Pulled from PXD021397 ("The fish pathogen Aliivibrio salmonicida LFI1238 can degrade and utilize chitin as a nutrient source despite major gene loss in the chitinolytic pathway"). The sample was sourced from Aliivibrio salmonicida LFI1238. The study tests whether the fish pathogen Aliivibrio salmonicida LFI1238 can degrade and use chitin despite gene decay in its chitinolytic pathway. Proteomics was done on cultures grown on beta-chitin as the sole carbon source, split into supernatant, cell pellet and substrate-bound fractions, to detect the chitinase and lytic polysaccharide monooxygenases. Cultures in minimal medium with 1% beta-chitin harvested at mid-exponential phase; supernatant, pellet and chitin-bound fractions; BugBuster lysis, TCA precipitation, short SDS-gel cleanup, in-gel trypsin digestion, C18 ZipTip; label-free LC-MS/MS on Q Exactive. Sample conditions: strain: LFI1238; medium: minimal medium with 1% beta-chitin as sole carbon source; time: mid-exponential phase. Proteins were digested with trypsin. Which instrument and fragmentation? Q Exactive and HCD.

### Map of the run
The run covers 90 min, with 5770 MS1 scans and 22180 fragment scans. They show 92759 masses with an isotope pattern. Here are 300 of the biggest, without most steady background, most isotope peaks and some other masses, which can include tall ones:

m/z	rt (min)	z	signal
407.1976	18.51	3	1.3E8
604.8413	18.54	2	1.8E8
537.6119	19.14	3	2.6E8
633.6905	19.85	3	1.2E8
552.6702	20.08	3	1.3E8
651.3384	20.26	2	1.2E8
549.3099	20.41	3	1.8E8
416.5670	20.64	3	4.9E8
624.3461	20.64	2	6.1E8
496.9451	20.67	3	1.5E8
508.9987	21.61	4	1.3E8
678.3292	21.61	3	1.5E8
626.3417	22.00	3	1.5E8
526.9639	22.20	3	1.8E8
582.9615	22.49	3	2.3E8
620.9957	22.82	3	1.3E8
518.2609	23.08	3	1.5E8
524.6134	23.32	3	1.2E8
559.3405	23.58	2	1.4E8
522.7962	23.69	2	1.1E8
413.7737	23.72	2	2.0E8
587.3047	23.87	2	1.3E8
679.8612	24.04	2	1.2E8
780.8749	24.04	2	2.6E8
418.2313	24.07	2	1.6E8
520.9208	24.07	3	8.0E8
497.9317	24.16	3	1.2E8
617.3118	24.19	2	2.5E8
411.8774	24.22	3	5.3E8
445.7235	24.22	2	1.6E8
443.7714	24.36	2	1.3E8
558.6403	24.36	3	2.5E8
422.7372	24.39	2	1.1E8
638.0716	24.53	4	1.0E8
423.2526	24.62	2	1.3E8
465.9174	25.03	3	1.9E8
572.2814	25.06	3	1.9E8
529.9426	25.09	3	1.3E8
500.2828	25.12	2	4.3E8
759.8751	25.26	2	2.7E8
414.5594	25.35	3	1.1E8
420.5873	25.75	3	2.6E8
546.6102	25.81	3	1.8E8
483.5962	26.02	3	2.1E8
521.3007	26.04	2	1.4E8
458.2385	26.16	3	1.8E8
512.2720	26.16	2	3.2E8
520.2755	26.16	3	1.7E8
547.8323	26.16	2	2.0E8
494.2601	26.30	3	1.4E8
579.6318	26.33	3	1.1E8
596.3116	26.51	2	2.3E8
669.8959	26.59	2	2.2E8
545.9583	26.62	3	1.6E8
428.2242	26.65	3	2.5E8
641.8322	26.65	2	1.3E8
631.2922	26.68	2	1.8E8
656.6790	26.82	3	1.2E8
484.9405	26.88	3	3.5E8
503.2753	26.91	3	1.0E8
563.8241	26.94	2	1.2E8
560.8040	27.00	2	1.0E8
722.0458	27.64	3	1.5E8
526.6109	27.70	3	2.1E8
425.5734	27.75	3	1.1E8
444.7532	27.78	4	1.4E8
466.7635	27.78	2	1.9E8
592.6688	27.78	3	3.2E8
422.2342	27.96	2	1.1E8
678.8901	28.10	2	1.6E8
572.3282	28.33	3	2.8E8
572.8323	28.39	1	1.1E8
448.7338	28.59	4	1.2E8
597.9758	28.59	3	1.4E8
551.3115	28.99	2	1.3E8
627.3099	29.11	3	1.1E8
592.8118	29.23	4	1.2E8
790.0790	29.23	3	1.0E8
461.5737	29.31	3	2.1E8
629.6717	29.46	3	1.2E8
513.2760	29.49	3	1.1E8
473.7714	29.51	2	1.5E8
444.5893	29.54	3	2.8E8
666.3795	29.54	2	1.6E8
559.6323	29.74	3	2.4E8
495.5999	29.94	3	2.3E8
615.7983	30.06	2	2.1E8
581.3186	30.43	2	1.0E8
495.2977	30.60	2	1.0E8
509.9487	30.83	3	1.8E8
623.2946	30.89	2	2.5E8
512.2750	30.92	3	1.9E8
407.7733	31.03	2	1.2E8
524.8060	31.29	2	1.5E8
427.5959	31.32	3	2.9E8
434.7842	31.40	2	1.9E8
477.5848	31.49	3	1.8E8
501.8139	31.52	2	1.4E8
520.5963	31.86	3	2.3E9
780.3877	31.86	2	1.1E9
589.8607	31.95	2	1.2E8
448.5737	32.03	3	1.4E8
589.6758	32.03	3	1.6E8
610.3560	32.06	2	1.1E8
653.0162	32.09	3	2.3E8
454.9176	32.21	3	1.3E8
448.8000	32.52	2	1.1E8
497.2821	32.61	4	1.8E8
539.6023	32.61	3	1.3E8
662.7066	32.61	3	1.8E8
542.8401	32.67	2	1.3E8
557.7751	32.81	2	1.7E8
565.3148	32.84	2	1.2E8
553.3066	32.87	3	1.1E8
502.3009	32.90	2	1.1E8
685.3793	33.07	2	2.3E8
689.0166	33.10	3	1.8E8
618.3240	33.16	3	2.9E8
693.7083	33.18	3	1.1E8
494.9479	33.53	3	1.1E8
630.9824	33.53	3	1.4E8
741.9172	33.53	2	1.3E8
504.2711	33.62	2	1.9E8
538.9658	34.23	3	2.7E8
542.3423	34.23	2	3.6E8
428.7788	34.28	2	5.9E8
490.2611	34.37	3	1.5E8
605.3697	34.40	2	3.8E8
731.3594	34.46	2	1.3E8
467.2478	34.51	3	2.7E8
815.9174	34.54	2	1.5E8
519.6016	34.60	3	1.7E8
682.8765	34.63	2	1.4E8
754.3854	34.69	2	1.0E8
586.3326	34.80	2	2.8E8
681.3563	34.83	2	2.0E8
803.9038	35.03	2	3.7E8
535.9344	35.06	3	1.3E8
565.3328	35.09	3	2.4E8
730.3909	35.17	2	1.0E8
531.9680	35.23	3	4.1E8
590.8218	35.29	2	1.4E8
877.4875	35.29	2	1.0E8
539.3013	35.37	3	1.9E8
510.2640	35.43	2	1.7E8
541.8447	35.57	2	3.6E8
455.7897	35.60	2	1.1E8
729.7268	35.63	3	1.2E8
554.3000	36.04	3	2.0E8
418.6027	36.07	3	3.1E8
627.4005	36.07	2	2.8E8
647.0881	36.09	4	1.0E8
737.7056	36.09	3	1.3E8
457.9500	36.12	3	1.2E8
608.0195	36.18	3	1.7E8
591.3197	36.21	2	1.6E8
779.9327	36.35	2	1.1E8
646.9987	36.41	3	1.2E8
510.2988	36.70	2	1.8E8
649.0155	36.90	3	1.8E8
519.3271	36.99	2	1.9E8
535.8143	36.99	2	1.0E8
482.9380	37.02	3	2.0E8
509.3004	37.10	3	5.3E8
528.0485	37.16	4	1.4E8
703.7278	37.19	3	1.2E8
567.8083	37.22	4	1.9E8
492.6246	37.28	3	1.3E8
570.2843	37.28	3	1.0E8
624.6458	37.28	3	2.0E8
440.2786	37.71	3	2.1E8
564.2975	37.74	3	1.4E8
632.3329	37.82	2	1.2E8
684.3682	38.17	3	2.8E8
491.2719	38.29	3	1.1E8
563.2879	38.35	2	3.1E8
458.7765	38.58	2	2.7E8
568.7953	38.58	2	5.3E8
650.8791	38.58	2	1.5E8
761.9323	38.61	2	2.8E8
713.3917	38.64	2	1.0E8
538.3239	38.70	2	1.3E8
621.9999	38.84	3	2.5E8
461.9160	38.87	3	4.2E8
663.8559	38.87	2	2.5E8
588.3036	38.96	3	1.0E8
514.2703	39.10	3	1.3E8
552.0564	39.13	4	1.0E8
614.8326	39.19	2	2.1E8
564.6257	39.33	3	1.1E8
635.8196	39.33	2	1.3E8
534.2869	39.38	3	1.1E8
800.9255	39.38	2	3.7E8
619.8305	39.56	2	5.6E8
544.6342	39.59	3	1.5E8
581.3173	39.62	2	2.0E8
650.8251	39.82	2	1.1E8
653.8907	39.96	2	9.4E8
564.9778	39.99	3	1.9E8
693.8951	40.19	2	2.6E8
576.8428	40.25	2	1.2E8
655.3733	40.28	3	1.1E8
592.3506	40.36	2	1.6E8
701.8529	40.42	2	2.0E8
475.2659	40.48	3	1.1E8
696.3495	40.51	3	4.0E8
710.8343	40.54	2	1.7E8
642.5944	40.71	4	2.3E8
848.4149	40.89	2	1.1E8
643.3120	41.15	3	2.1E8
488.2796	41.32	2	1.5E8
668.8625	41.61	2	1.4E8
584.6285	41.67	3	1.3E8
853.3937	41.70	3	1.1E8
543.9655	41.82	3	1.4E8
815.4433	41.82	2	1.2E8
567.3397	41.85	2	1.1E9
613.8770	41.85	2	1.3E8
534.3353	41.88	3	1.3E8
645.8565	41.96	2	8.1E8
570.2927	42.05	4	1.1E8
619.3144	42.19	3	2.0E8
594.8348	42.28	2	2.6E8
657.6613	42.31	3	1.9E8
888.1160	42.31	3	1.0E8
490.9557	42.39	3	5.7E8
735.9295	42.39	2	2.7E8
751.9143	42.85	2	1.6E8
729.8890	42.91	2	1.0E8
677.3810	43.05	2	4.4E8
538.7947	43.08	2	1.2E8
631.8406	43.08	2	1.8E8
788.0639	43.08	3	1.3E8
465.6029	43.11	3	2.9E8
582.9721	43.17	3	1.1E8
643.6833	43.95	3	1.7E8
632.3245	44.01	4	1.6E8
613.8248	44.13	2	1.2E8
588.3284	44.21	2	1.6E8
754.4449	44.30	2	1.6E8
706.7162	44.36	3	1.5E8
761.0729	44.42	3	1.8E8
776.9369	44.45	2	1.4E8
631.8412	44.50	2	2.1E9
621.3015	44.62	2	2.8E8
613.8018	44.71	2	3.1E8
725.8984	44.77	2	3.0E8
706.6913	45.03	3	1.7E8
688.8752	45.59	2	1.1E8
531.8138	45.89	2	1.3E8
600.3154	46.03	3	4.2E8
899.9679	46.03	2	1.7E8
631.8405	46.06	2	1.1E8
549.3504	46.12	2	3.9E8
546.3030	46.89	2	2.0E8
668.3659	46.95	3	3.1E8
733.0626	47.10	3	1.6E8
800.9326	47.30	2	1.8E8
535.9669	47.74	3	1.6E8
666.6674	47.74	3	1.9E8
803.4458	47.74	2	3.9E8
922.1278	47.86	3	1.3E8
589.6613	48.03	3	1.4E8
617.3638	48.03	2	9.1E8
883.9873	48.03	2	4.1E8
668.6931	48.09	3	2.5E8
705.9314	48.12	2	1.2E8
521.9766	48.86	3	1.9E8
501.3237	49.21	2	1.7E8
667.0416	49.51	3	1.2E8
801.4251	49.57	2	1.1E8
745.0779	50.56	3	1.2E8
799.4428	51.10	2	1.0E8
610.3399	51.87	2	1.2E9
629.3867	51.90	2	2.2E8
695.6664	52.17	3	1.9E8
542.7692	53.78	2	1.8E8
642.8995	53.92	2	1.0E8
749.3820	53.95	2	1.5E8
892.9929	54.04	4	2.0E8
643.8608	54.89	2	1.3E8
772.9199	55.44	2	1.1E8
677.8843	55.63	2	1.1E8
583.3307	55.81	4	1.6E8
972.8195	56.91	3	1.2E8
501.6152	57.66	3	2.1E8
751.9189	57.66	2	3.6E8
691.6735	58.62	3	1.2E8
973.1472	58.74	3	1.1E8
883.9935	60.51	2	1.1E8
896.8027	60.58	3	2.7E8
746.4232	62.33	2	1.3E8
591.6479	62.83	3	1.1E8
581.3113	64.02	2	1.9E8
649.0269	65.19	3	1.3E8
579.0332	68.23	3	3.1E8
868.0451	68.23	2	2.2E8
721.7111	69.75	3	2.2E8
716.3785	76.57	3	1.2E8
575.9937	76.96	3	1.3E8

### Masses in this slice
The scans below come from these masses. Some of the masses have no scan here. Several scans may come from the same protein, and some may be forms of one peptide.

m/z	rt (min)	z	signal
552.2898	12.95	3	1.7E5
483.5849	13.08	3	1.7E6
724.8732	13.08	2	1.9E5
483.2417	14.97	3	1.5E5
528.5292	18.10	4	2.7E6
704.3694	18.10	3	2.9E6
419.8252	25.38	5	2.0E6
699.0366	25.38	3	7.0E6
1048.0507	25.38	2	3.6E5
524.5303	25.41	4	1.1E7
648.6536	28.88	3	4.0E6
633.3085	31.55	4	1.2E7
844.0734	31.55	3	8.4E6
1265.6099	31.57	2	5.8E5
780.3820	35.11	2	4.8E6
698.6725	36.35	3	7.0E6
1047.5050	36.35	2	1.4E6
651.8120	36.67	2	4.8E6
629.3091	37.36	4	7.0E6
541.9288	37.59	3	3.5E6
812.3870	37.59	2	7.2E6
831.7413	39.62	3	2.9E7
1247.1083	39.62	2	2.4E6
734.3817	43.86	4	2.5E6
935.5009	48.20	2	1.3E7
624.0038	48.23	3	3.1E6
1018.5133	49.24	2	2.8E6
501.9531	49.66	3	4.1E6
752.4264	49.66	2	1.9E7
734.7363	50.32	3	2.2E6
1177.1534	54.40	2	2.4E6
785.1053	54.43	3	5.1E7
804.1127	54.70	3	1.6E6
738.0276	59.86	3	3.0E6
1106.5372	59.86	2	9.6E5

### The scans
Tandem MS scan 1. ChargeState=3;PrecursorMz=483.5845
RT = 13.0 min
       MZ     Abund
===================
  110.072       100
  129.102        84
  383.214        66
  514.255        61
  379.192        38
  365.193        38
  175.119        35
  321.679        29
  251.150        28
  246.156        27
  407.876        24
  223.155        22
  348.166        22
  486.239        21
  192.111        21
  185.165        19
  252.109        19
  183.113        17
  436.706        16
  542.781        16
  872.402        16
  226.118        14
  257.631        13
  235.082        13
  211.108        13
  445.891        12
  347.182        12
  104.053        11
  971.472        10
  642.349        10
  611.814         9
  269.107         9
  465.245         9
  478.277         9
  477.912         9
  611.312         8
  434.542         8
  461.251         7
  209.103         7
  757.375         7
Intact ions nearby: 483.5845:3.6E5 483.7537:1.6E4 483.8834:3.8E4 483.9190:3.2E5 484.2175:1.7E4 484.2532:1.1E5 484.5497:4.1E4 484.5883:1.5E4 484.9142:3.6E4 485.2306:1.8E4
Fragment annotation:
  175.119 y1 +R
  246.156 y2 +A
  383.214 y3 +H
  192.111 y3^2+
  514.255 y4 +M
  257.631 y4^2+
  642.349 y5 +K
  321.679 y5^2+
  757.375 y6 +D
  379.192 y6^2+
  872.402 y7 +D
  436.706 y7^2+
  971.472 y8 +V
  486.239 y8^2+
  542.781 y9^2+ +L
  611.312 y10^2+ +H
  407.876 y10^3+
  445.891 y11^3+ +N
  365.193 b3 +LNH
  478.277 b4 +L
  211.108 b2-NH3
  347.182 b3-H2O
  348.166 b3-NH3
  461.251 b4-NH3
  477.912 precursor-NH3^3+
  209.103 int. HA
  223.155 int. HL-CO
  251.150 int. HL
  252.109 int. NH
  269.107 int. MH
  465.245 int. HLVD
  104.053 imm(M)
  110.072 imm(H)
  611.814 y10^2+ 13C
Shortlist: {"LNHLVDDKMHAR": "firm"}

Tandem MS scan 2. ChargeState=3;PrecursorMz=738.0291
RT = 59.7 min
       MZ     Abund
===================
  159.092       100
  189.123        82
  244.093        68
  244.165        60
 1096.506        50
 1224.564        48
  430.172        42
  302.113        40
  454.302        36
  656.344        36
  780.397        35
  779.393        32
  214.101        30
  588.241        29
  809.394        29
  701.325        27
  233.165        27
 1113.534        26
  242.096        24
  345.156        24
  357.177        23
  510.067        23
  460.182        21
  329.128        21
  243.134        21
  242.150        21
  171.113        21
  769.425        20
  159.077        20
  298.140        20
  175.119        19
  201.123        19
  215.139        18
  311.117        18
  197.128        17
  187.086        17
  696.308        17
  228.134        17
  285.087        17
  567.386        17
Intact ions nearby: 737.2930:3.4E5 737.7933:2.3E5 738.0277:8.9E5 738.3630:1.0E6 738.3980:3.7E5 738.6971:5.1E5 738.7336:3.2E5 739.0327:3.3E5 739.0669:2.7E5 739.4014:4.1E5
Fragment annotation:
  189.123 y2 +GI
  159.077 b2 +SA
  345.156 b3 +W
  460.182 b4 +D
  588.241 b5 +Q
  701.325 b6 +I
  171.113 y2-H2O
  298.140 int. PAE
  357.177 int. DQI
  430.172 int. WDQ
  696.308 int. PAEFHN
  159.092 imm(W)
Shortlist: {"SAWDQIPAEFHNLTADQVGI": "good"}

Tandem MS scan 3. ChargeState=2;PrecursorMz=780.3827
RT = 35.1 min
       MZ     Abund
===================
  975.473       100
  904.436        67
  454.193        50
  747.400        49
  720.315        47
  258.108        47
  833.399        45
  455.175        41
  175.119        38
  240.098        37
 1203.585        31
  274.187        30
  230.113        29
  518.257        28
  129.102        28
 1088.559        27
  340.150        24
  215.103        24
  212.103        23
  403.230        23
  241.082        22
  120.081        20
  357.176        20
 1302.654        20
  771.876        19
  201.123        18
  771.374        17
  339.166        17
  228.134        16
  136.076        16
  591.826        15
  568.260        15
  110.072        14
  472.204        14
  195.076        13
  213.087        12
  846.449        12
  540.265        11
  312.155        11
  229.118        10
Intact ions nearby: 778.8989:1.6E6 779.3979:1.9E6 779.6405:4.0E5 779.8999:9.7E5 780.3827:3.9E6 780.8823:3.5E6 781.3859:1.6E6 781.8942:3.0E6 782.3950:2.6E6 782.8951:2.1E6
Fragment annotation:
  175.119 y1 +R
  274.187 y2 +V
  403.230 y3 +E
  518.257 y4 +D
  720.315 y6 +SD
  833.399 y7 +L
  904.436 y8 +A
  975.473 y9 +A
  1088.559 y10 +I
  1203.585 y11 +D
  1302.654 y12 +V
  258.108 b2 +QE
  357.176 b3 +V
  472.204 b4 +D
  240.098 b2-H2O
  241.082 b2-NH3
  339.166 b3-H2O
  340.150 b3-NH3
  454.193 b4-H2O
  455.175 b4-NH3
  568.260 b5-NH3
  230.113 a2
  771.374 precursor-H2O^2+
  201.123 int. LS
  215.103 int. VD
  229.118 int. EV
  771.876 precursor-H2O^2+ 13C
Shortlist: {"QEVDIAALSDDEVR": "firm"}

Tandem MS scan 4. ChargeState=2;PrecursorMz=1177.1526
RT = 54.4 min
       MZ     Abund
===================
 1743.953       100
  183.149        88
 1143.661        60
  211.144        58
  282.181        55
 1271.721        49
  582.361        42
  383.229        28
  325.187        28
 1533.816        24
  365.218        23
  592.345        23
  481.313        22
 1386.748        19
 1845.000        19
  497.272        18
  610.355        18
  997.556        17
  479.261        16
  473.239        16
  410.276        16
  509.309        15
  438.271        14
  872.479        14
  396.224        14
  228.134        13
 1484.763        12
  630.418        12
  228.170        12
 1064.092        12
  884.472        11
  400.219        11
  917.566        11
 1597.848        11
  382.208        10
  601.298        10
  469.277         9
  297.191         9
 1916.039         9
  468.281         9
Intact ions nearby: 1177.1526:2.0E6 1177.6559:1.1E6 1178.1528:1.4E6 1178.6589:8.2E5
Fragment annotation:
  630.418 y5
  917.566 y8 +SSI
  1143.661 y10 +PE
  1271.721 y12 +GA
  1386.748 y13 +D
  1533.816 y14 +F
  1743.953 y16 +PI
  872.479 y16^2+
  1845.000 y17 +T
  1916.039 y18 +A
  228.134 b3 +GGL
  325.187 b4 +P
  438.271 b5 +I
  509.309 b6 +A
  610.355 b7 +T
  592.345 b7-H2O
  297.191 a4
  410.276 a5
  481.313 a6
  582.361 a7
  183.149 int. LP-CO
  211.144 int. LP
  282.181 int. PIA
  383.229 int. PIAT
  473.239 int. PIFD
  601.298 int. PIFDGA
Shortlist: {"GGLPIATPIFDGAPESSIKELLK": "firm"}

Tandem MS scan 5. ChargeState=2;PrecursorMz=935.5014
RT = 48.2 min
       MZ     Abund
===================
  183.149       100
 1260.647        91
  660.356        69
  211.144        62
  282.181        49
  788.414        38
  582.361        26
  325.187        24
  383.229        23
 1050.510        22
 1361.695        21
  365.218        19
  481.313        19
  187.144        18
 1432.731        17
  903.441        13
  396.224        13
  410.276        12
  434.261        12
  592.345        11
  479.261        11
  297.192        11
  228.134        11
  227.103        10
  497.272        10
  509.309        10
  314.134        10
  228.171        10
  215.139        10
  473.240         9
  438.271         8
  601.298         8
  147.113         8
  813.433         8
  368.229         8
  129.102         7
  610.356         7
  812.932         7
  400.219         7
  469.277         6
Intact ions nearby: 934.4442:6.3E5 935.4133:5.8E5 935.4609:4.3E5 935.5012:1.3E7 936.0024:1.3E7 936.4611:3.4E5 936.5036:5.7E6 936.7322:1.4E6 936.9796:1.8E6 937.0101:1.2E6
Relative to scan 4, the neutral mass is about 483.30 Da lighter. The peaks in common include that scan's b3, b4, b5, b6 and b7. Shifted by that mass: that scan's y5 to 147.113 (y1 here), y8 to 434.261 (y4 here), y10 to 660.356 (y6 here), y12 to 788.414 (y8 here), y13 to 903.441 (y9 here).
Fragment annotation:
  147.113 y1 +K
  434.261 y4 +SSI
  660.356 y6 +PE
  788.414 y8 +GA
  903.441 y9 +D
  1050.510 y10 +F
  1260.647 y12 +PI
  1361.695 y13 +T
  1432.731 y14 +A
  228.134 b3 +GGL
  325.187 b4 +P
  438.271 b5 +I
  509.309 b6 +A
  610.356 b7 +T
  129.102 y1-H2O
  812.932 y16-H2O^2+
  592.345 b7-H2O
  297.192 a4
  410.276 a5
  481.313 a6
  582.361 a7
  183.149 int. LP-CO
  211.144 int. LP
  227.103 int. PE
  282.181 int. PIA
  314.134 int. PES
  383.229 int. PIAT
  473.240 int. PIFD
  601.298 int. PIFDGA
  813.433 y16-H2O^2+ 13C
Shortlist: {"GGLPIATPIFDGAPESSIK": "firm"}

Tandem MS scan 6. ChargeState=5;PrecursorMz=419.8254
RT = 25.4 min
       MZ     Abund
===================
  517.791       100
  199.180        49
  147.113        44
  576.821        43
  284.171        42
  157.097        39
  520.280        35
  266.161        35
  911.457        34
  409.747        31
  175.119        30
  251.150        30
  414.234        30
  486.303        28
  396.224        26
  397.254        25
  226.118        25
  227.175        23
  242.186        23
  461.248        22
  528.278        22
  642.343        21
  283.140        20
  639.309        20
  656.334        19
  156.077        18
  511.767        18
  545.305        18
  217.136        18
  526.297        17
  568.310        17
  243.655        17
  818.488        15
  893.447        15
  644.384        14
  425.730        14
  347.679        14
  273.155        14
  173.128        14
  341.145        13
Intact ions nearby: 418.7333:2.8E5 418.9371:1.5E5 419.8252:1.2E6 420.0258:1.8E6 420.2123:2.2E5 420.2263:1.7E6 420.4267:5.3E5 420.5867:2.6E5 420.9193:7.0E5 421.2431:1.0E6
Fragment annotation:
  147.113 y1 +K
  284.171 y2 +H
  397.254 y3 +L
  526.297 y4 +E
  911.457 y7 +EQQ
  520.280 y8^2+ +K
  576.821 y9^2+ +L
  642.343 y10^2+ +M
  157.097 b2 +GV
  266.161 y2-H2O
  893.447 y7-H2O
  511.767 y8-NH3^2+
  568.310 y9-NH3^2+
  414.234 int. GDKL
Shortlist: {"GVGDKLNQMLKEQQELHK": "firm"}

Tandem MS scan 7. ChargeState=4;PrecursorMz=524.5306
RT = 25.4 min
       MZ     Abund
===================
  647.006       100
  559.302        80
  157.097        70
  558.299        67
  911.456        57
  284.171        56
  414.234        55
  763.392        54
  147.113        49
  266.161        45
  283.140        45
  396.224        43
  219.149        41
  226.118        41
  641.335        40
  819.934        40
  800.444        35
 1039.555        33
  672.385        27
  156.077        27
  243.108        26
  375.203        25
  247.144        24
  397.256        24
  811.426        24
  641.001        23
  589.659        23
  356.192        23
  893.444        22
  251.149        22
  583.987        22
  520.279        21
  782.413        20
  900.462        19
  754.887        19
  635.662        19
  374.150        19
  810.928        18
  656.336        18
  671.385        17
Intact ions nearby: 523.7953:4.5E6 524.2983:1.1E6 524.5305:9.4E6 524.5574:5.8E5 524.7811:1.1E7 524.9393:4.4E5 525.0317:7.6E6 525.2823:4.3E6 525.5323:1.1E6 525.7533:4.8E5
Same neutral mass as scan 6, in a different charge state and at about the same time. Recurring here: scan 6's b2, y1, y2, y3, y7 and y8^2+.
Fragment annotation:
  147.113 y1 +K
  284.171 y2 +H
  397.256 y3 +L
  782.413 y6 +QQE
  911.456 y7 +E
  1039.555 y8 +K
  520.279 y8^2+
  763.392 y12^2+
  819.934 y13^2+ +L
  589.659 y14^3+ +K
  647.006 y16^3+ +GD
  157.097 b2 +GV
  266.161 y2-H2O
  893.444 y7-H2O
  810.928 y13-H2O^2+
  811.426 y13-NH3^2+
  243.108 int. NQ
  251.149 int. LH
  356.192 int. LNQ
  374.150 int. NQM
  414.234 int. GDKL
Shortlist: {"GVGDKLNQMLKEQQELHK": "firm"}

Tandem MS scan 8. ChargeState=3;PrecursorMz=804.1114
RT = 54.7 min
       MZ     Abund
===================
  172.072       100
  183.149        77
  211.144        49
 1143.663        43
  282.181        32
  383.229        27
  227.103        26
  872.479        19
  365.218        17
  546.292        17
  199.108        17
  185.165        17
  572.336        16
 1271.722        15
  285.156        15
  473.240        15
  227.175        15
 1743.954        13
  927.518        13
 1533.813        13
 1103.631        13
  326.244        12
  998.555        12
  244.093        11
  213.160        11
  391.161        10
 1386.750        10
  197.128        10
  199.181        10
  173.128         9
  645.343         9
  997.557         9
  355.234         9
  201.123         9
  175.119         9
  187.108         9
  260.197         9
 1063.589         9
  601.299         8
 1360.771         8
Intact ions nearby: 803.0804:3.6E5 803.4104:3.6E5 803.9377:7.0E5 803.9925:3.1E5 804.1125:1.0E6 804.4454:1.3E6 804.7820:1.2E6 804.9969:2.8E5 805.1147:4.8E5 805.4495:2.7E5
Fragment annotation:
  260.197 y2 +LK
  1143.663 y10
  572.336 y10^2+
  1271.722 y12 +GA
  1386.750 y13 +D
  1533.813 y14 +F
  1743.954 y16 +PI
  872.479 y16^2+
  1063.589 y20^2+
  172.072 b2 +(+57.02)-GG
  285.156 b3 +L
  244.093 int. DGA
  282.181 int. PIA
  383.229 int. PIAT
  391.161 int. FDGA
  473.240 int. PIFD
  601.299 int. PIFDGA
Shortlist: {"(+57.02)-GGLPIATPIFDGAPESSIKELLK": "tentative"}

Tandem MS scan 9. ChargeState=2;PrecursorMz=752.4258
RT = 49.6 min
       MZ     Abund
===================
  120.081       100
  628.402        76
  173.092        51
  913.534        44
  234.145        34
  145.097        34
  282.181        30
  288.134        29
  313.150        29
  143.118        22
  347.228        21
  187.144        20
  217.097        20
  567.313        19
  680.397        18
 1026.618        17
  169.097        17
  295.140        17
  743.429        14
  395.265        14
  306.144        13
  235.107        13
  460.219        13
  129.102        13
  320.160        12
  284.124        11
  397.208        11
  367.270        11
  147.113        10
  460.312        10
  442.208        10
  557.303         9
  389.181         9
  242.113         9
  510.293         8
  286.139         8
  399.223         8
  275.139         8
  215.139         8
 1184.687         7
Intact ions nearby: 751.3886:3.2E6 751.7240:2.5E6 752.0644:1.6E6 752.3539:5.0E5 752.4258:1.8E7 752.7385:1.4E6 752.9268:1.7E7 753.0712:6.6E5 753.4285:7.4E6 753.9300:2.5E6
Fragment annotation:
  147.113 y1 +K
  234.145 y2 +S
  347.228 y3 +I
  460.312 y4 +L
  628.402 y6 +PA
  743.429 y7 +D
  913.534 y9 +GL
  1026.618 y10 +L
  1184.687 y12 +SA
  173.092 b2 +TA
  320.160 b3 +F
  129.102 y1-H2O
  389.181 b4-H2O
  460.219 b5-H2O
  145.097 a2
  169.097 int. PA
  217.097 int. FS-H2O
  235.107 int. FS
  282.181 int. PAL
  284.124 int. DPA
  286.139 int. GLD
  288.134 int. AFS-H2O
  306.144 int. AFS
  395.265 int. PALI
  397.208 int. LDPA
  399.223 int. LGLD
  120.081 imm(F)
Shortlist: {"TAFSALGLDPALISK": "firm"}

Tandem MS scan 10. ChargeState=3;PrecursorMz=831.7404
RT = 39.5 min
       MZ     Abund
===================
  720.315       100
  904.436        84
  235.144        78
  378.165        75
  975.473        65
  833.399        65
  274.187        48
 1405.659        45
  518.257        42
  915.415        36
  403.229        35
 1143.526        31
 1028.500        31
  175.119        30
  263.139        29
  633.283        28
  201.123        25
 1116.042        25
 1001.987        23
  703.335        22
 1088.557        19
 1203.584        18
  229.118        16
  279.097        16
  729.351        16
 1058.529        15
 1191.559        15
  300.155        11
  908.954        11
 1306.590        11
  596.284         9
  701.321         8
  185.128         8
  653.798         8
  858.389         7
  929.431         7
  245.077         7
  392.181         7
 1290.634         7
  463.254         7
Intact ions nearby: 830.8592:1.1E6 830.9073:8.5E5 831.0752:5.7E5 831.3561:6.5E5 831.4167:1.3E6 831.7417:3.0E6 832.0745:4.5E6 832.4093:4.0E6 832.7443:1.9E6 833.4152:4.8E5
Relative to scan 3, the neutral mass is about 933.45 Da heavier. Shared peaks include that scan's y3, y4, y6, y7, y8, y9, y10 and y11. Shifted by that mass: scan 3's b2 to 1191.559 (b10 here), b3 to 1290.634 (b11 here), b4 to 1405.659 (b12 here).
Fragment annotation:
  175.119 y1 +R
  274.187 y2 +V
  403.229 y3 +E
  518.257 y4 +D
  633.283 y5 +D
  720.315 y6 +S
  833.399 y7 +L
  904.436 y8 +A
  975.473 y9 +A
  1088.557 y10 +I
  1203.584 y11 +D
  908.954 y16^2+
  1001.987 y18^2+ +GE
  1058.529 y19^2+ +L
  1116.042 y20^2+ +D
  263.139 b2 +VY
  378.165 b3 +D
  1191.559 b10
  596.284 b10^2+
  1290.634 b11 +V
  1405.659 b12 +D
  703.335 b12^2+
  235.144 a2
  185.128 int. IA
  201.123 int. LS
  229.118 int. DL
  245.077 int. DE
  279.097 int. YD
  300.155 int. LGE
  392.181 int. YDL
Shortlist: {"VYDLGETRQEVDIAALSDDEVR": "firm"}

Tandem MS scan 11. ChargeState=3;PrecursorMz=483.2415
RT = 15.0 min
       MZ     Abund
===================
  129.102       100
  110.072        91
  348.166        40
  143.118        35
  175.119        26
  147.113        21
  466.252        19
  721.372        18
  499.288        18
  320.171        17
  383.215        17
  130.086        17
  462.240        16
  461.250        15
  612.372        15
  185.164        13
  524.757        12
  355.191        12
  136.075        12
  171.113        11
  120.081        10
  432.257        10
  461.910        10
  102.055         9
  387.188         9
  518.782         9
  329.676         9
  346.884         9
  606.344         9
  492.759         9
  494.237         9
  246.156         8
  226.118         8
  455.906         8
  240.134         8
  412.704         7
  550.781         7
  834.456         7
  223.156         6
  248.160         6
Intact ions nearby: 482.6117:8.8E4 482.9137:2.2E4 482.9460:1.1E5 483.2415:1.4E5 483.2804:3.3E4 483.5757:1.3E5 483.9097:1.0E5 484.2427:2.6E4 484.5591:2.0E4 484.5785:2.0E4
Against scan 1, this peptide measures about 1.03 Da lighter. Shared peaks include that scan's y1, y2 and y3.
Fragment annotation:
  175.119 y1 +R
  246.156 y2 +A
  383.215 y3 +H
  329.676 y5^2+ +KM(+15.99)
  387.188 y6^2+ +D
  494.237 y8^2+ +VD
  550.781 y9^2+ +L
  348.166 b3 +LN(-17.03)H
  461.250 b4 +L
  466.252 y4-CH4SO
  355.191 y6-CH4SO^2+
  462.240 y8-CH4SO^2+
  518.782 y9-CH4SO^2+
  320.171 a3
  461.910 precursor-CH4SO^3+
  110.072 imm(H)
Shortlist: {"LN(-17.03)HLVDDKM(+15.99)HAR": "fair"}

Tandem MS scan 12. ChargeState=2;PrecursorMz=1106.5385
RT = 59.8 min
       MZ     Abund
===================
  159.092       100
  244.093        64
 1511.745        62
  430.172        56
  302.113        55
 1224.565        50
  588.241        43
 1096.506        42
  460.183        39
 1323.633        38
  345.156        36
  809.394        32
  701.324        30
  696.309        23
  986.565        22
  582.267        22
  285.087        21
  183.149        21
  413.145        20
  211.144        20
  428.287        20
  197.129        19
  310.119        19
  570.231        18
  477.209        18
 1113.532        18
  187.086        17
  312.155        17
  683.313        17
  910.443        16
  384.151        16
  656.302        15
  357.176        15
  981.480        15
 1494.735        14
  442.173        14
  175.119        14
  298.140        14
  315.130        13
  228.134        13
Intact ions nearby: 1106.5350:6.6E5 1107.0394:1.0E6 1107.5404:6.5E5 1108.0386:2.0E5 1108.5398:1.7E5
The same neutral mass as scan 2, at another charge and at about the same time. The peaks in common include scan 2's b3, b4, b5 and b6.
Fragment annotation:
  1511.745 y14
  345.156 b3 +SAW
  460.183 b4 +D
  588.241 b5 +Q
  701.324 b6 +I
  1494.735 y14-NH3
  442.173 b4-H2O
  570.231 b5-H2O
  683.313 b6-H2O
  298.140 int. PAE
  315.130 int. ADQ
  357.176 int. DQI
  430.172 int. WDQ
  582.267 int. PAEFH
  696.309 int. PAEFHN
  159.092 imm(W)
Shortlist: {"SAWDQIPAEFHNLTADQVGI": "tentative"}

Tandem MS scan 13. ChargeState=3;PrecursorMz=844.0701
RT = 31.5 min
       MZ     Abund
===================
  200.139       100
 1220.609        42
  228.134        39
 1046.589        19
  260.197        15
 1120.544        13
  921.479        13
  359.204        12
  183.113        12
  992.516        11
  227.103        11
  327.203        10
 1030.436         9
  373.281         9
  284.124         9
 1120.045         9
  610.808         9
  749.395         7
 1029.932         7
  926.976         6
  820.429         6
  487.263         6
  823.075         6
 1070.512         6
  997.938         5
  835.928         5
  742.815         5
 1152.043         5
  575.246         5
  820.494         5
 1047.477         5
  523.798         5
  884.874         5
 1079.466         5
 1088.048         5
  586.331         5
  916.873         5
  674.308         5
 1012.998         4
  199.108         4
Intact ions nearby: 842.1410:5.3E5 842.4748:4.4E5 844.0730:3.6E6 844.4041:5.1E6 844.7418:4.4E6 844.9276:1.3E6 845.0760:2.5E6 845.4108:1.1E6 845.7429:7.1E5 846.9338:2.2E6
Fragment annotation:
  260.197 y2 +LK
  373.281 y3 +L
  820.494 y7
  1046.589 y9 +PE
  523.798 y9^2+
  1152.043 y20^2+
  228.134 b2 +NI
  327.203 b3 +V
  742.815 b13^2+
  1029.932 b18^2+
  1079.466 b19^2+ +V
  1120.045 y20-CH4SO^2+
  200.139 a2
  199.108 int. EP-CO
  227.103 int. EP
  284.124 int. EPG
  575.246 int. PESFN
  1030.436 b18^2+ 13C
  1120.544 y20-CH4SO^2+ 13C
Shortlist: {"NIVDGDHRM(+15.99)EPGM(+15.99)PESFNVLLK": "good"}

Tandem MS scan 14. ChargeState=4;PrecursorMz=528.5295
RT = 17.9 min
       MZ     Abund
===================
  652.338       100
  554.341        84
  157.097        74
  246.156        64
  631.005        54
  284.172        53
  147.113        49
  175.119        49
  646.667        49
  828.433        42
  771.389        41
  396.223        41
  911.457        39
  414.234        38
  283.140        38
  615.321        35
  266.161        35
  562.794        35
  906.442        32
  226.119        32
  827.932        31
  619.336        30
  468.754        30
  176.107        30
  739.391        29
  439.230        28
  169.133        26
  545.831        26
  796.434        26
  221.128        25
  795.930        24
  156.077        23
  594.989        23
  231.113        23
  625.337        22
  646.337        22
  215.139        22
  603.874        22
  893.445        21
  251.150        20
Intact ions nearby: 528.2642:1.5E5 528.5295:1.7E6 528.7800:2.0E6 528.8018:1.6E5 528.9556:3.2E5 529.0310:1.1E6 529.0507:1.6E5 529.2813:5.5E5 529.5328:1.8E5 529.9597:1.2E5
Against scan 7, the neutral mass is about 16.00 Da heavier. Shared peaks include scan 7's b2, y1, y2 and y7. Moved by the same mass, divided by the ion's charge: scan 7's y12^2+ to 771.389, y13^2+ to 827.932, y14^3+ to 594.989, y16^3+ to 652.338.
Fragment annotation:
  147.113 y1 +K
  284.172 y2 +H
  176.107 y4^3+ +EL
  911.457 y7 +EQQ
  771.389 y12^2+
  827.932 y13^2+ +L
  594.989 y14^3+ +K
  652.338 y16^3+ +GD
  157.097 b2 +GV
  266.161 y2-H2O
  893.445 y7-H2O
  739.391 y12-CH4SO^2+
  795.930 y13-CH4SO^2+
  439.230 b5-H2O
  414.234 int. GDKL
  796.434 y13-CH4SO^2+ 13C
  828.433 y13^2+ 13C
Shortlist: {"GVGDKLNQM(+15.99)LKEQQELHK": "good"}

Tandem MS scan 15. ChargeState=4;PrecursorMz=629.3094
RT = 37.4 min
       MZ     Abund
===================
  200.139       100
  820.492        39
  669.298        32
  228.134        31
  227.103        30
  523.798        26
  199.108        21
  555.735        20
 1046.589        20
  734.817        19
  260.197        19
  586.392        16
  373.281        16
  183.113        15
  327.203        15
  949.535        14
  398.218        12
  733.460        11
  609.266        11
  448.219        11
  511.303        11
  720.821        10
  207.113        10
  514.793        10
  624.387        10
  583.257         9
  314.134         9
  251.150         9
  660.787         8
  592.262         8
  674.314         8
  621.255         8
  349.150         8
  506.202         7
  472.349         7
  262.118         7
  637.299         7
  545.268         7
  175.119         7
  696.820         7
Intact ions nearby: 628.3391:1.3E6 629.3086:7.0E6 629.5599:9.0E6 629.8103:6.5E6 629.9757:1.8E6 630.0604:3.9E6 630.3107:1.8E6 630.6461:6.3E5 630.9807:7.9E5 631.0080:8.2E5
Compared with scan 13, this peptide measures about 15.98 Da lighter. The peaks in common include scan 13's b2, b3, y2, y3, y7, y9 and y9^2+. Moved by the same mass, divided by the ion's charge: that scan's b13^2+ to 734.817.
Fragment annotation:
  260.197 y2 +LK
  373.281 y3 +L
  472.349 y4 +V
  586.392 y5 +N
  733.460 y6 +F
  820.492 y7 +S
  949.535 y8 +E
  1046.589 y9 +P
  523.798 y9^2+
  228.134 b2 +NI
  327.203 b3 +V
  592.262 b10^2+
  669.298 b12^2+ +PG
  734.817 b13^2+ +M
  514.793 y9-H2O^2+
  583.257 b10-H2O^2+
  660.787 b12-NH3^2+
  200.139 a2
  199.108 int. EP-CO
  227.103 int. EP
  262.118 int. FN
  314.134 int. PES
  349.150 int. SFN
  448.219 int. SFNV
  674.314 int. PESFNV
Shortlist: {"NIVDGDHRM(+15.99)EPGMPESFNVLLK": "firm"}

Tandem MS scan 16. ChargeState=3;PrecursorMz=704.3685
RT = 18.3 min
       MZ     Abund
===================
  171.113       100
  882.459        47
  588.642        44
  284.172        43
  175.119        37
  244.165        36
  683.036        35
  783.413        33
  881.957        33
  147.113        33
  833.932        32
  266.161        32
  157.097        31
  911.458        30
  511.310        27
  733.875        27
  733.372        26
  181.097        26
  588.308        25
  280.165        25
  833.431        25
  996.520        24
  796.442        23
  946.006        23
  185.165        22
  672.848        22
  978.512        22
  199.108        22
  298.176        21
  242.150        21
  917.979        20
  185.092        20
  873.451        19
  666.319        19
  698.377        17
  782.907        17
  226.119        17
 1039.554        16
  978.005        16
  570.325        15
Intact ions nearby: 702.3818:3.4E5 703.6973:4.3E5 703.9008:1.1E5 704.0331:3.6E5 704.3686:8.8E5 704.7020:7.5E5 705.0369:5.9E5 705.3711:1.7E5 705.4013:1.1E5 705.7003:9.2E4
Same neutral mass as scan 14, at another charge and at about the same time. The peaks in common include that scan's b2, y1, y2 and y7.
Fragment annotation:
  147.113 y1 +K
  284.172 y2 +H
  911.458 y7
  1039.554 y8 +K
  978.005 y16^2+
  157.097 b2 +GV
  570.325 b6
  266.161 y2-H2O
  946.006 y16-CH4SO^2+
  683.036 precursor-CH4SO^3+
  978.512 y16^2+ 13C
Shortlist: {"GVGDKLNQM(+15.99)LKEQQELHK": "good"}

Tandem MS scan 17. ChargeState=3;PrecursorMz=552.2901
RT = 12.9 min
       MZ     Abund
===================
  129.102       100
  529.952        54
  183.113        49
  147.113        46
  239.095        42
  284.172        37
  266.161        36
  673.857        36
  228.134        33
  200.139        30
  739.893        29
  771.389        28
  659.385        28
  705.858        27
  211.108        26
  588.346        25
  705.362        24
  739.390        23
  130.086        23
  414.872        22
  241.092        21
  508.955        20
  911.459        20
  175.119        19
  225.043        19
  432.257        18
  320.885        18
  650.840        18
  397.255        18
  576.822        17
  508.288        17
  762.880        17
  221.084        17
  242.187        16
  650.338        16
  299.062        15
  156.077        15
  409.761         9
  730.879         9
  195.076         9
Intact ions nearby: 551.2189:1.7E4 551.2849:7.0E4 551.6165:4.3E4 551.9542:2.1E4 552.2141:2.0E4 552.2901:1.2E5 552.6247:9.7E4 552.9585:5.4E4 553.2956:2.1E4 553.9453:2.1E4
Compared with scan 16, the neutral mass is about 456.24 Da lighter. Shared peaks include that scan's y1, y2 and y7.
Fragment annotation:
  147.113 y1 +K
  284.172 y2 +H
  397.255 y3 +L
  911.459 y7
  576.822 y9^2+ +LK
  650.338 y10^2+ +M(+15.99)
  771.389 y12^2+ +NQ
  228.134 b2 +LN
  129.102 y1-H2O
  130.086 y1-NH3
  266.161 y2-H2O
  508.288 y4-H2O
  705.362 y11-H2O^2+
  705.858 y11-NH3^2+
  739.390 y12-CH4SO^2+
  762.880 y12-NH3^2+
  211.108 b2-NH3
  200.139 a2
  650.840 y10^2+ 13C
  739.893 y12-CH4SO^2+ 13C
Shortlist: {"LNQM(+15.99)LKEQQELHK": "firm"}

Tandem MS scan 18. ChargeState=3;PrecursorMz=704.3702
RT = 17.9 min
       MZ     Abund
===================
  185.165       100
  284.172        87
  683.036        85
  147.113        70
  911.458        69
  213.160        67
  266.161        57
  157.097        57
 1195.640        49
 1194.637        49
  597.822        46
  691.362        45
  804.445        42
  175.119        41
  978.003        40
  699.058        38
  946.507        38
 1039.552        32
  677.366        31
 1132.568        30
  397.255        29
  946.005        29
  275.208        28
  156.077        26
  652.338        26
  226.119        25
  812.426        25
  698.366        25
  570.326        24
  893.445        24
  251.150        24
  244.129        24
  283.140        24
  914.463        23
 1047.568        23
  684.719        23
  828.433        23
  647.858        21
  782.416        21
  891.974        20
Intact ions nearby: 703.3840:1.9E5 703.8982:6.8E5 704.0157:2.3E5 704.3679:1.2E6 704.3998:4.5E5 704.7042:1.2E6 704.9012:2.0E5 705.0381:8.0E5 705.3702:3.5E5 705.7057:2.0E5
Same neutral mass as scan 14, in a different charge state and at about the same time. The peaks in common include that scan's b2, y1, y2, y7 and y16^3+.
Fragment annotation:
  147.113 y1 +K
  284.172 y2 +H
  397.255 y3 +L
  782.416 y6 +QQE
  911.458 y7 +E
  1039.552 y8 +K
  891.974 y14^2+
  978.003 y16^2+ +GD
  652.338 y16^3+
  157.097 b2 +GV
  570.326 b6
  812.426 b8 +NQ
  914.463 b16^2+
  266.161 y2-H2O
  893.445 y7-H2O
  946.005 y16-CH4SO^2+
  683.036 precursor-CH4SO^3+
  698.366 precursor-H2O^3+
  946.507 y16-CH4SO^2+ 13C
Shortlist: {"GVGDKLNQM(+15.99)LKEQQELHK": "firm"}
Likely also present: IVFDKISAEEKK (2+, m/z 703.90): b2 213.160, y2 275.208, y6 691.362, y7 804.445, y9 1047.568, y10 1194.637

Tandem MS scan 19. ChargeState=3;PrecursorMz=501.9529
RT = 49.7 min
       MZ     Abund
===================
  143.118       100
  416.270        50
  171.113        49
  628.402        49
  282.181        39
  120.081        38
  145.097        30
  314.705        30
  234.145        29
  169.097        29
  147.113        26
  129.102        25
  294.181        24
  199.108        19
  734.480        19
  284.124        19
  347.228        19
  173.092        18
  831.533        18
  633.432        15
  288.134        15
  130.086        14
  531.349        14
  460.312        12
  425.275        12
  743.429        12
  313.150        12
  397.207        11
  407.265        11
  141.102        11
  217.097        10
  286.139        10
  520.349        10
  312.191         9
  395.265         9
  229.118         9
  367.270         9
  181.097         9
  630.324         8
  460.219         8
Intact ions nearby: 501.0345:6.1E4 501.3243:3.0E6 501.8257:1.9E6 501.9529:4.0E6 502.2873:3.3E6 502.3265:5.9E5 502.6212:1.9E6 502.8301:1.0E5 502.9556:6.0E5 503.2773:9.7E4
The same neutral mass as scan 9, at another charge and at about the same time. Recurring here: scan 9's b2, y1, y2, y3, y4, y6 and y7.
Fragment annotation:
  147.113 y1 +K
  234.145 y2 +S
  347.228 y3 +I
  460.312 y4 +L
  531.349 y5 +A
  628.402 y6 +P
  314.705 y6^2+
  743.429 y7 +D
  173.092 b2 +TA
  129.102 y1-H2O
  130.086 y1-NH3
  460.219 b5-H2O
  630.324 b7-H2O
  145.097 a2
  282.181 int. PAL
  284.124 int. DPA
  286.139 int. GLD
  395.265 int. PALI
  397.207 int. LDPA
  120.081 imm(F)
Shortlist: {"TAFSALGLDPALISK": "firm"}
Likely also present: GIPTLLLFK (2+, m/z 501.32): b2 171.113, y2 294.181, y3 407.265, y4 520.349, y5 633.432, y6 734.480, y7 831.533

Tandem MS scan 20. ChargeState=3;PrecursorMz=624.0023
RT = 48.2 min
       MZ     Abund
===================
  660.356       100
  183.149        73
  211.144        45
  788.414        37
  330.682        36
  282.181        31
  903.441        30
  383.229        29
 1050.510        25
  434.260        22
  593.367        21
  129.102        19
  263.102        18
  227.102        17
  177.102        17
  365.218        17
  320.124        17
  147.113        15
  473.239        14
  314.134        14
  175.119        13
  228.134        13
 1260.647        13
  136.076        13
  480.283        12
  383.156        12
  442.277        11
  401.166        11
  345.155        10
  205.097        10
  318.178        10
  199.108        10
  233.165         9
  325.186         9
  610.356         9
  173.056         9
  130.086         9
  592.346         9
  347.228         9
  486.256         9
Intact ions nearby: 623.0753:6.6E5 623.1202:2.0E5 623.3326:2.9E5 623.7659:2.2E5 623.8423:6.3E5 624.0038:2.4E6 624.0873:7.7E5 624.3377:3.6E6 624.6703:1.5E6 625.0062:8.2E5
The same neutral mass as scan 5, in a different charge state and at about the same time. Shared peaks include scan 5's b7, y1, y4, y6, y8, y9, y10 and y12.
Fragment annotation:
  147.113 y1 +K
  347.228 y3 +SI
  434.260 y4 +S
  660.356 y6 +PE
  330.682 y6^2+
  788.414 y8 +GA
  903.441 y9 +D
  1050.510 y10 +F
  1260.647 y12 +PI
  228.134 b3 +GGL
  325.186 b4 +P
  610.356 b7 +IAT
  129.102 y1-H2O
  130.086 y1-NH3
  592.346 b7-H2O
  173.056 int. DG
  183.149 int. LP-CO
  199.108 int. TP
  211.144 int. LP
  227.102 int. PE
  263.102 int. FD
  282.181 int. PIA
  314.134 int. PES
  320.124 int. FDG
  383.229 int. PIAT
  401.166 int. PESS
  473.239 int. PIFD
  480.283 int. PIATP
  593.367 int. PIATPI
Shortlist: {"GGLPIATPIFDGAPESSIK": "firm"}

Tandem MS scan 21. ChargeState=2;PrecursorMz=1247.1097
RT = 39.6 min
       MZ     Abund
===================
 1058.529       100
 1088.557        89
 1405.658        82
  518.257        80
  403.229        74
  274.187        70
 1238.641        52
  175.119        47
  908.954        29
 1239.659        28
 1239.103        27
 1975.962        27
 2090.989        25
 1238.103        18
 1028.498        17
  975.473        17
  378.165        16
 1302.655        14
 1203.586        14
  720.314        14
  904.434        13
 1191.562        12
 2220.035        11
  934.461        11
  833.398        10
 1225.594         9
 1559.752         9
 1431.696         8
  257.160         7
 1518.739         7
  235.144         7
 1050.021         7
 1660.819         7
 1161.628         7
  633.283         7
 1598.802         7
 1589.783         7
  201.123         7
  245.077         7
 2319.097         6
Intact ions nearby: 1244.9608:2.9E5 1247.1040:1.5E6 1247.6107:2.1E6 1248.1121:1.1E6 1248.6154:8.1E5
Same neutral mass as scan 10, in a different charge state and at about the same time. Shared peaks include that scan's y6, y7, y8, y9, y10, y11, y16^2+ and y19^2+.
Fragment annotation:
  175.119 y1 +R
  274.187 y2 +V
  403.229 y3 +E
  518.257 y4 +D
  633.283 y5 +D
  720.314 y6 +S
  833.398 y7 +L
  904.434 y8 +A
  975.473 y9 +A
  1088.557 y10 +I
  1203.586 y11 +D
  1302.655 y12 +V
  1431.696 y13 +E
  1559.752 y14 +Q
  908.954 y16^2+ +TR
  1058.529 y19^2+ +LGE
  378.165 b3 +VYD
  934.461 b8
  1191.562 b10 +QE
  1405.658 b12 +VD
  1518.739 b13 +I
  1589.783 b14 +A
  1660.819 b15 +A
  1975.962 b18 +LSD
  2090.989 b19 +D
  2220.035 b20 +E
  2319.097 b21 +V
  257.160 y2-NH3
  1050.021 y19-NH3^2+
  235.144 a2
  1238.103 precursor-H2O^2+
  201.123 int. LS
  245.077 int. DE
Shortlist: {"VYDLGETRQEVDIAALSDDEVR": "firm"}

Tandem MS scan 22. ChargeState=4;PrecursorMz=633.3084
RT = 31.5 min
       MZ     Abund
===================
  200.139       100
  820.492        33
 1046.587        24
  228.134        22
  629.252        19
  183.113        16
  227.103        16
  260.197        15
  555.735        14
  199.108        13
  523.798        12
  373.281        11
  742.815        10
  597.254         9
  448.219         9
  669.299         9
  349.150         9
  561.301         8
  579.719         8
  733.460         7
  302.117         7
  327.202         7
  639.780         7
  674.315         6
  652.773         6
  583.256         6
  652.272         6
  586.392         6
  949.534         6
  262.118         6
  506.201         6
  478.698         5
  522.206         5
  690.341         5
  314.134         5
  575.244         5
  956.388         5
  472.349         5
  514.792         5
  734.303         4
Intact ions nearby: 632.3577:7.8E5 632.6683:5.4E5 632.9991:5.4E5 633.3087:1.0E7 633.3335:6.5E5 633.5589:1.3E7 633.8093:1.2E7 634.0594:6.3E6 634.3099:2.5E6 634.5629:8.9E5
Same neutral mass as scan 13, at another charge and at about the same time. The peaks in common include that scan's b2, b3, b13^2+, y2, y3, y7, y9 and y9^2+.
Fragment annotation:
  260.197 y2 +LK
  373.281 y3 +L
  472.349 y4 +V
  586.392 y5 +N
  733.460 y6 +F
  820.492 y7 +S
  949.534 y8 +E
  1046.587 y9 +P
  523.798 y9^2+
  228.134 b2 +NI
  327.202 b3 +V
  669.299 b12^2+
  742.815 b13^2+ +M(+15.99)
  514.792 y9-H2O^2+
  597.254 b6-NH3
  734.303 b7-NH3
  583.256 b10-H2O^2+
  200.139 a2
  199.108 int. EP-CO
  227.103 int. EP
  262.118 int. FN
  302.117 int. PGM(+15.99)
  314.134 int. PES
  349.150 int. SFN
  448.219 int. SFNV
  575.244 int. PESFN
  674.315 int. PESFNV
Shortlist: {"NIVDGDHRM(+15.99)EPGM(+15.99)PESFNVLLK": "firm"}

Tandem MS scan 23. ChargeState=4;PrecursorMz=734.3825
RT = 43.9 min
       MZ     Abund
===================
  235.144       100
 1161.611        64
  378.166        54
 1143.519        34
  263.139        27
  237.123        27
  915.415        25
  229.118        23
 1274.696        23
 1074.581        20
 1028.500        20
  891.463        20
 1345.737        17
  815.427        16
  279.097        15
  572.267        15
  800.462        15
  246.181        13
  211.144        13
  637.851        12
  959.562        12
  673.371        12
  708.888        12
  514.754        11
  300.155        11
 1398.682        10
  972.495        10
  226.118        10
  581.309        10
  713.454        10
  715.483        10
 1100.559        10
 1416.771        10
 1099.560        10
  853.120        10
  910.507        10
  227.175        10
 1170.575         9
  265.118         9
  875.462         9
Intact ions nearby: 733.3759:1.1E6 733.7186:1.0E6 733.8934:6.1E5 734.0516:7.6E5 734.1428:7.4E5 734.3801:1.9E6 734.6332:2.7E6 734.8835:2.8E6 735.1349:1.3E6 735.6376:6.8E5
Compared with scan 21, this peptide measures about 441.30 Da heavier. Recurring here: scan 21's b3. Shifted by that mass: that scan's y2 to 715.483 (y6 here), y5 to 1074.581 (y9 here), y6 to 1161.611 (y10 here), y7 to 1274.696 (y11 here), y8 to 1345.737 (y12 here).
Fragment annotation:
  246.181 y2 +VK
  715.483 y6
  1074.581 y9 +DDE
  1161.611 y10 +S
  581.309 y10^2+
  1274.696 y11 +L
  637.851 y11^2+
  1345.737 y12 +A
  673.371 y12^2+
  1416.771 y13 +A
  708.888 y13^2+
  815.427 y22^3+
  853.120 y23^3+ +L
  891.463 y24^3+ +D
  263.139 b2 +VY
  378.166 b3 +D
  235.144 a2
  229.118 int. DL
  279.097 int. YD
  300.155 int. LGE
Shortlist: {"VYDLGETRQEVDIAALSDDEVRTLVK": "good"}

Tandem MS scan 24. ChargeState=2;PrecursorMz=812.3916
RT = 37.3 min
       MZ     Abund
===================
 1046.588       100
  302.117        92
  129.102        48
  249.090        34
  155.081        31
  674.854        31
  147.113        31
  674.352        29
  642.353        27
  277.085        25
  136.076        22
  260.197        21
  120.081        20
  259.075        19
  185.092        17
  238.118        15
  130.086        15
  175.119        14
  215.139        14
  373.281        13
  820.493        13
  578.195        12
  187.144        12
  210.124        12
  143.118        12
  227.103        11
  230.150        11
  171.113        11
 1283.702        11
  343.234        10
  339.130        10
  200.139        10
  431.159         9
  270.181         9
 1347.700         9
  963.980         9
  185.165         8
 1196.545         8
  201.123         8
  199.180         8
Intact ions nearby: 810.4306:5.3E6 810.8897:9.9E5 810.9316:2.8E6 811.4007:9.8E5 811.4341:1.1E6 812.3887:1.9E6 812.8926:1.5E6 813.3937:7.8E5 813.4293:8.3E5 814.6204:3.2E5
Relative to scan 15, this peptide measures about 890.44 Da lighter. The peaks in common include that scan's y2, y3, y7 and y9.
Fragment annotation:
  147.113 y1 +K
  260.197 y2 +L
  373.281 y3 +L
  820.493 y7
  1046.588 y9 +PE
  1347.700 y12 +PGM(+15.99)
  674.352 y12^2+
  277.085 b2 +M(+15.99)E
  431.159 b4 +PG
  578.195 b5 +M(+15.99)
  129.102 y1-H2O
  130.086 y1-NH3
  1283.702 y12-CH4SO
  642.353 y12-CH4SO^2+
  259.075 b2-H2O
  249.090 a2
  155.081 int. PG
  227.103 int. EP
  302.117 int. PGM(+15.99)
  120.081 imm(F)
  674.854 y12^2+ 13C
Shortlist: {"M(+15.99)EPGM(+15.99)PESFNVLLK": "firm"}

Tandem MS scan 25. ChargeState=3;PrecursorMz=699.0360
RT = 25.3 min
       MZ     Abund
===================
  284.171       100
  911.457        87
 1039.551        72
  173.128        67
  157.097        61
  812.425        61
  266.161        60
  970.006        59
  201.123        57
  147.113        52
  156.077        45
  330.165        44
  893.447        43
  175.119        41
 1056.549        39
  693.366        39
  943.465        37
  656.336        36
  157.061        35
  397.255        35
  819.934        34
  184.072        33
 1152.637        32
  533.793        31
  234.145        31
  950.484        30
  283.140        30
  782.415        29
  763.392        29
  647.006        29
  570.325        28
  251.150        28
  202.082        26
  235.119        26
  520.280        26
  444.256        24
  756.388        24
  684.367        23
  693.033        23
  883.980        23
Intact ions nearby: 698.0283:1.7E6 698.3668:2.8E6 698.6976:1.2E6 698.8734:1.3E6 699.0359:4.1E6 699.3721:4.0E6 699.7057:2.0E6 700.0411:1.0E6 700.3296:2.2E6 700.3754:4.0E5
Same neutral mass as scan 6, in a different charge state and at about the same time. Recurring here: that scan's b2, y1, y2, y3, y7 and y8^2+.
Fragment annotation:
  147.113 y1 +K
  284.171 y2 +H
  397.255 y3 +L
  782.415 y6 +QQE
  911.457 y7 +E
  1039.551 y8 +K
  520.280 y8^2+
  1152.637 y9 +L
  763.392 y12^2+ +NQM
  819.934 y13^2+ +L
  883.980 y14^2+ +K
  970.006 y16^2+ +GD
  647.006 y16^3+
  157.097 b2 +GV
  570.325 b6
  684.367 b7 +N
  812.425 b8 +Q
  943.465 b9 +M
  1056.549 b10 +L
  266.161 y2-H2O
  893.447 y7-H2O
  693.033 precursor-H2O^3+
  693.366 precursor-NH3^3+
  251.150 int. LH
Shortlist: {"GVGDKLNQMLKEQQELHK": "firm"}

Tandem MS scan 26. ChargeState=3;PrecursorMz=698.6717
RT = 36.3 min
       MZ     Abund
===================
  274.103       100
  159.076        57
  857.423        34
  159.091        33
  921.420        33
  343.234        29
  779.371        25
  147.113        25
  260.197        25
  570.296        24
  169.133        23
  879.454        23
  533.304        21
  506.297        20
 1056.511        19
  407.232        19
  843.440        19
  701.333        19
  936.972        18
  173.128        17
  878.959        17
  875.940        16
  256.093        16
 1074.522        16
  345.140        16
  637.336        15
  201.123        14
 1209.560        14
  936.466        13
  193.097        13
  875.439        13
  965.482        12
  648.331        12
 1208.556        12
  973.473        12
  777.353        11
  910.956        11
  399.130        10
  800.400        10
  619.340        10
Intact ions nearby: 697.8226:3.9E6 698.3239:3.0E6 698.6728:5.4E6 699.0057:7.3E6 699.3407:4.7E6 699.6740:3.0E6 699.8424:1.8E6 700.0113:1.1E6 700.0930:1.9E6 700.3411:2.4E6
Fragment annotation:
  147.113 y1 +K
  260.197 y2 +L
  407.232 y3 +M(+15.99)
  570.296 y4 +Y
  701.333 y5 +M
  921.420 y7 +GY
  875.439 y14^2+
  910.956 y15^2+ +A
  159.076 b2 +TG
  274.103 b3 +D
  345.140 b4 +A
  777.353 b7 +FER
  973.473 b9 +PV
  1074.522 b10 +T
  343.234 y3-CH4SO
  506.297 y4-CH4SO
  637.336 y5-CH4SO
  800.400 y6-CH4SO
  857.423 y7-CH4SO
  843.440 y14-CH4SO^2+
  878.959 y15-CH4SO^2+
  256.093 b3-H2O
  1056.511 b10-H2O
  173.128 int. VT-CO
  201.123 int. VT
  875.940 y14^2+ 13C
  879.454 y15-CH4SO^2+ 13C
Shortlist: {"TGDAFERPVTVGYMYM(+15.99)LK": "firm"}

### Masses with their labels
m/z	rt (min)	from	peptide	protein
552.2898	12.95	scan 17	LNQM(+15.99)LKEQQELHK	rpoB
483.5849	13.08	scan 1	LNHLVDDKMHAR	rpoB
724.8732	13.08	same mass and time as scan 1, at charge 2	LNHLVDDKMHAR	rpoB
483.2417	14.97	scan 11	LN(-17.03)HLVDDKM(+15.99)HAR (uncertain)	rpoB, if the peptide is right
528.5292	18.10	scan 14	GVGDKLNQM(+15.99)LKEQQELHK	rpoB
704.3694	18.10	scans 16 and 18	GVGDKLNQM(+15.99)LKEQQELHK	rpoB
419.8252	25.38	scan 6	GVGDKLNQMLKEQQELHK	rpoB
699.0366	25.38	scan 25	GVGDKLNQMLKEQQELHK	rpoB
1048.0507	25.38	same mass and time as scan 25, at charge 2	GVGDKLNQMLKEQQELHK	rpoB
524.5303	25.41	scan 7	GVGDKLNQMLKEQQELHK	rpoB
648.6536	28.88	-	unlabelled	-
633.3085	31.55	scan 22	NIVDGDHRM(+15.99)EPGM(+15.99)PESFNVLLK	rpoB
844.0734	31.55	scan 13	NIVDGDHRM(+15.99)EPGM(+15.99)PESFNVLLK	rpoB
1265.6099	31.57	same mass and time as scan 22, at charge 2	NIVDGDHRM(+15.99)EPGM(+15.99)PESFNVLLK	rpoB
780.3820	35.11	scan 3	QEVDIAALSDDEVR	rpoB
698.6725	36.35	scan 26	TGDAFERPVTVGYMYM(+15.99)LK	rpoB
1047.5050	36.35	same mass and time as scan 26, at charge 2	TGDAFERPVTVGYMYM(+15.99)LK	rpoB
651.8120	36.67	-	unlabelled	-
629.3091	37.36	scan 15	NIVDGDHRM(+15.99)EPGMPESFNVLLK	rpoB
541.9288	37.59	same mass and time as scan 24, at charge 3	M(+15.99)EPGM(+15.99)PESFNVLLK	rpoB
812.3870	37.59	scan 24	M(+15.99)EPGM(+15.99)PESFNVLLK	rpoB
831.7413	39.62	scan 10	VYDLGETRQEVDIAALSDDEVR	rpoB
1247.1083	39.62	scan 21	VYDLGETRQEVDIAALSDDEVR	rpoB
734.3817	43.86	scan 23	VYDLGETRQEVDIAALSDDEVRTLVK	rpoB
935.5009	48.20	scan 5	GGLPIATPIFDGAPESSIK	rpoB
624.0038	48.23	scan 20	GGLPIATPIFDGAPESSIK	rpoB
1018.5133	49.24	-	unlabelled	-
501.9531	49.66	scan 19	TAFSALGLDPALISK	Membrane protein (B6ELM7)
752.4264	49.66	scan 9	TAFSALGLDPALISK	Membrane protein (B6ELM7)
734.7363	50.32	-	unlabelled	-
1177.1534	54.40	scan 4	GGLPIATPIFDGAPESSIKELLK	rpoB
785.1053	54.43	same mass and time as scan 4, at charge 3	GGLPIATPIFDGAPESSIKELLK	rpoB
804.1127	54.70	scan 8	(+57.02)-GGLPIATPIFDGAPESSIKELLK (only a guess)	rpoB, if the peptide is right
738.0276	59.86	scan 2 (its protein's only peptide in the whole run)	SAWDQIPAEFHNLTADQVGI	flaJ (rests on one peptide)
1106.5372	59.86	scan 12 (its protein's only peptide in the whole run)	SAWDQIPAEFHNLTADQVGI (uncertain)	flaJ, if the peptide is right (rests on one peptide)

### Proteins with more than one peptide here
- Scans 1, 3, 4, 5, 6, 7, 10, 13, 14, 15, 16, 17, 18, 20, 21, 22, 23, 24, 25 and 26: 11 peptides of DNA-directed RNA polymerase subunit beta (rpoB, B6ENR3). These scans cover residues 1123-1140, 1148-1173, 1177-1199, 1216-1245 and 1306-1327 of its 1342 residues. Scans 8 and 11 may belong here too.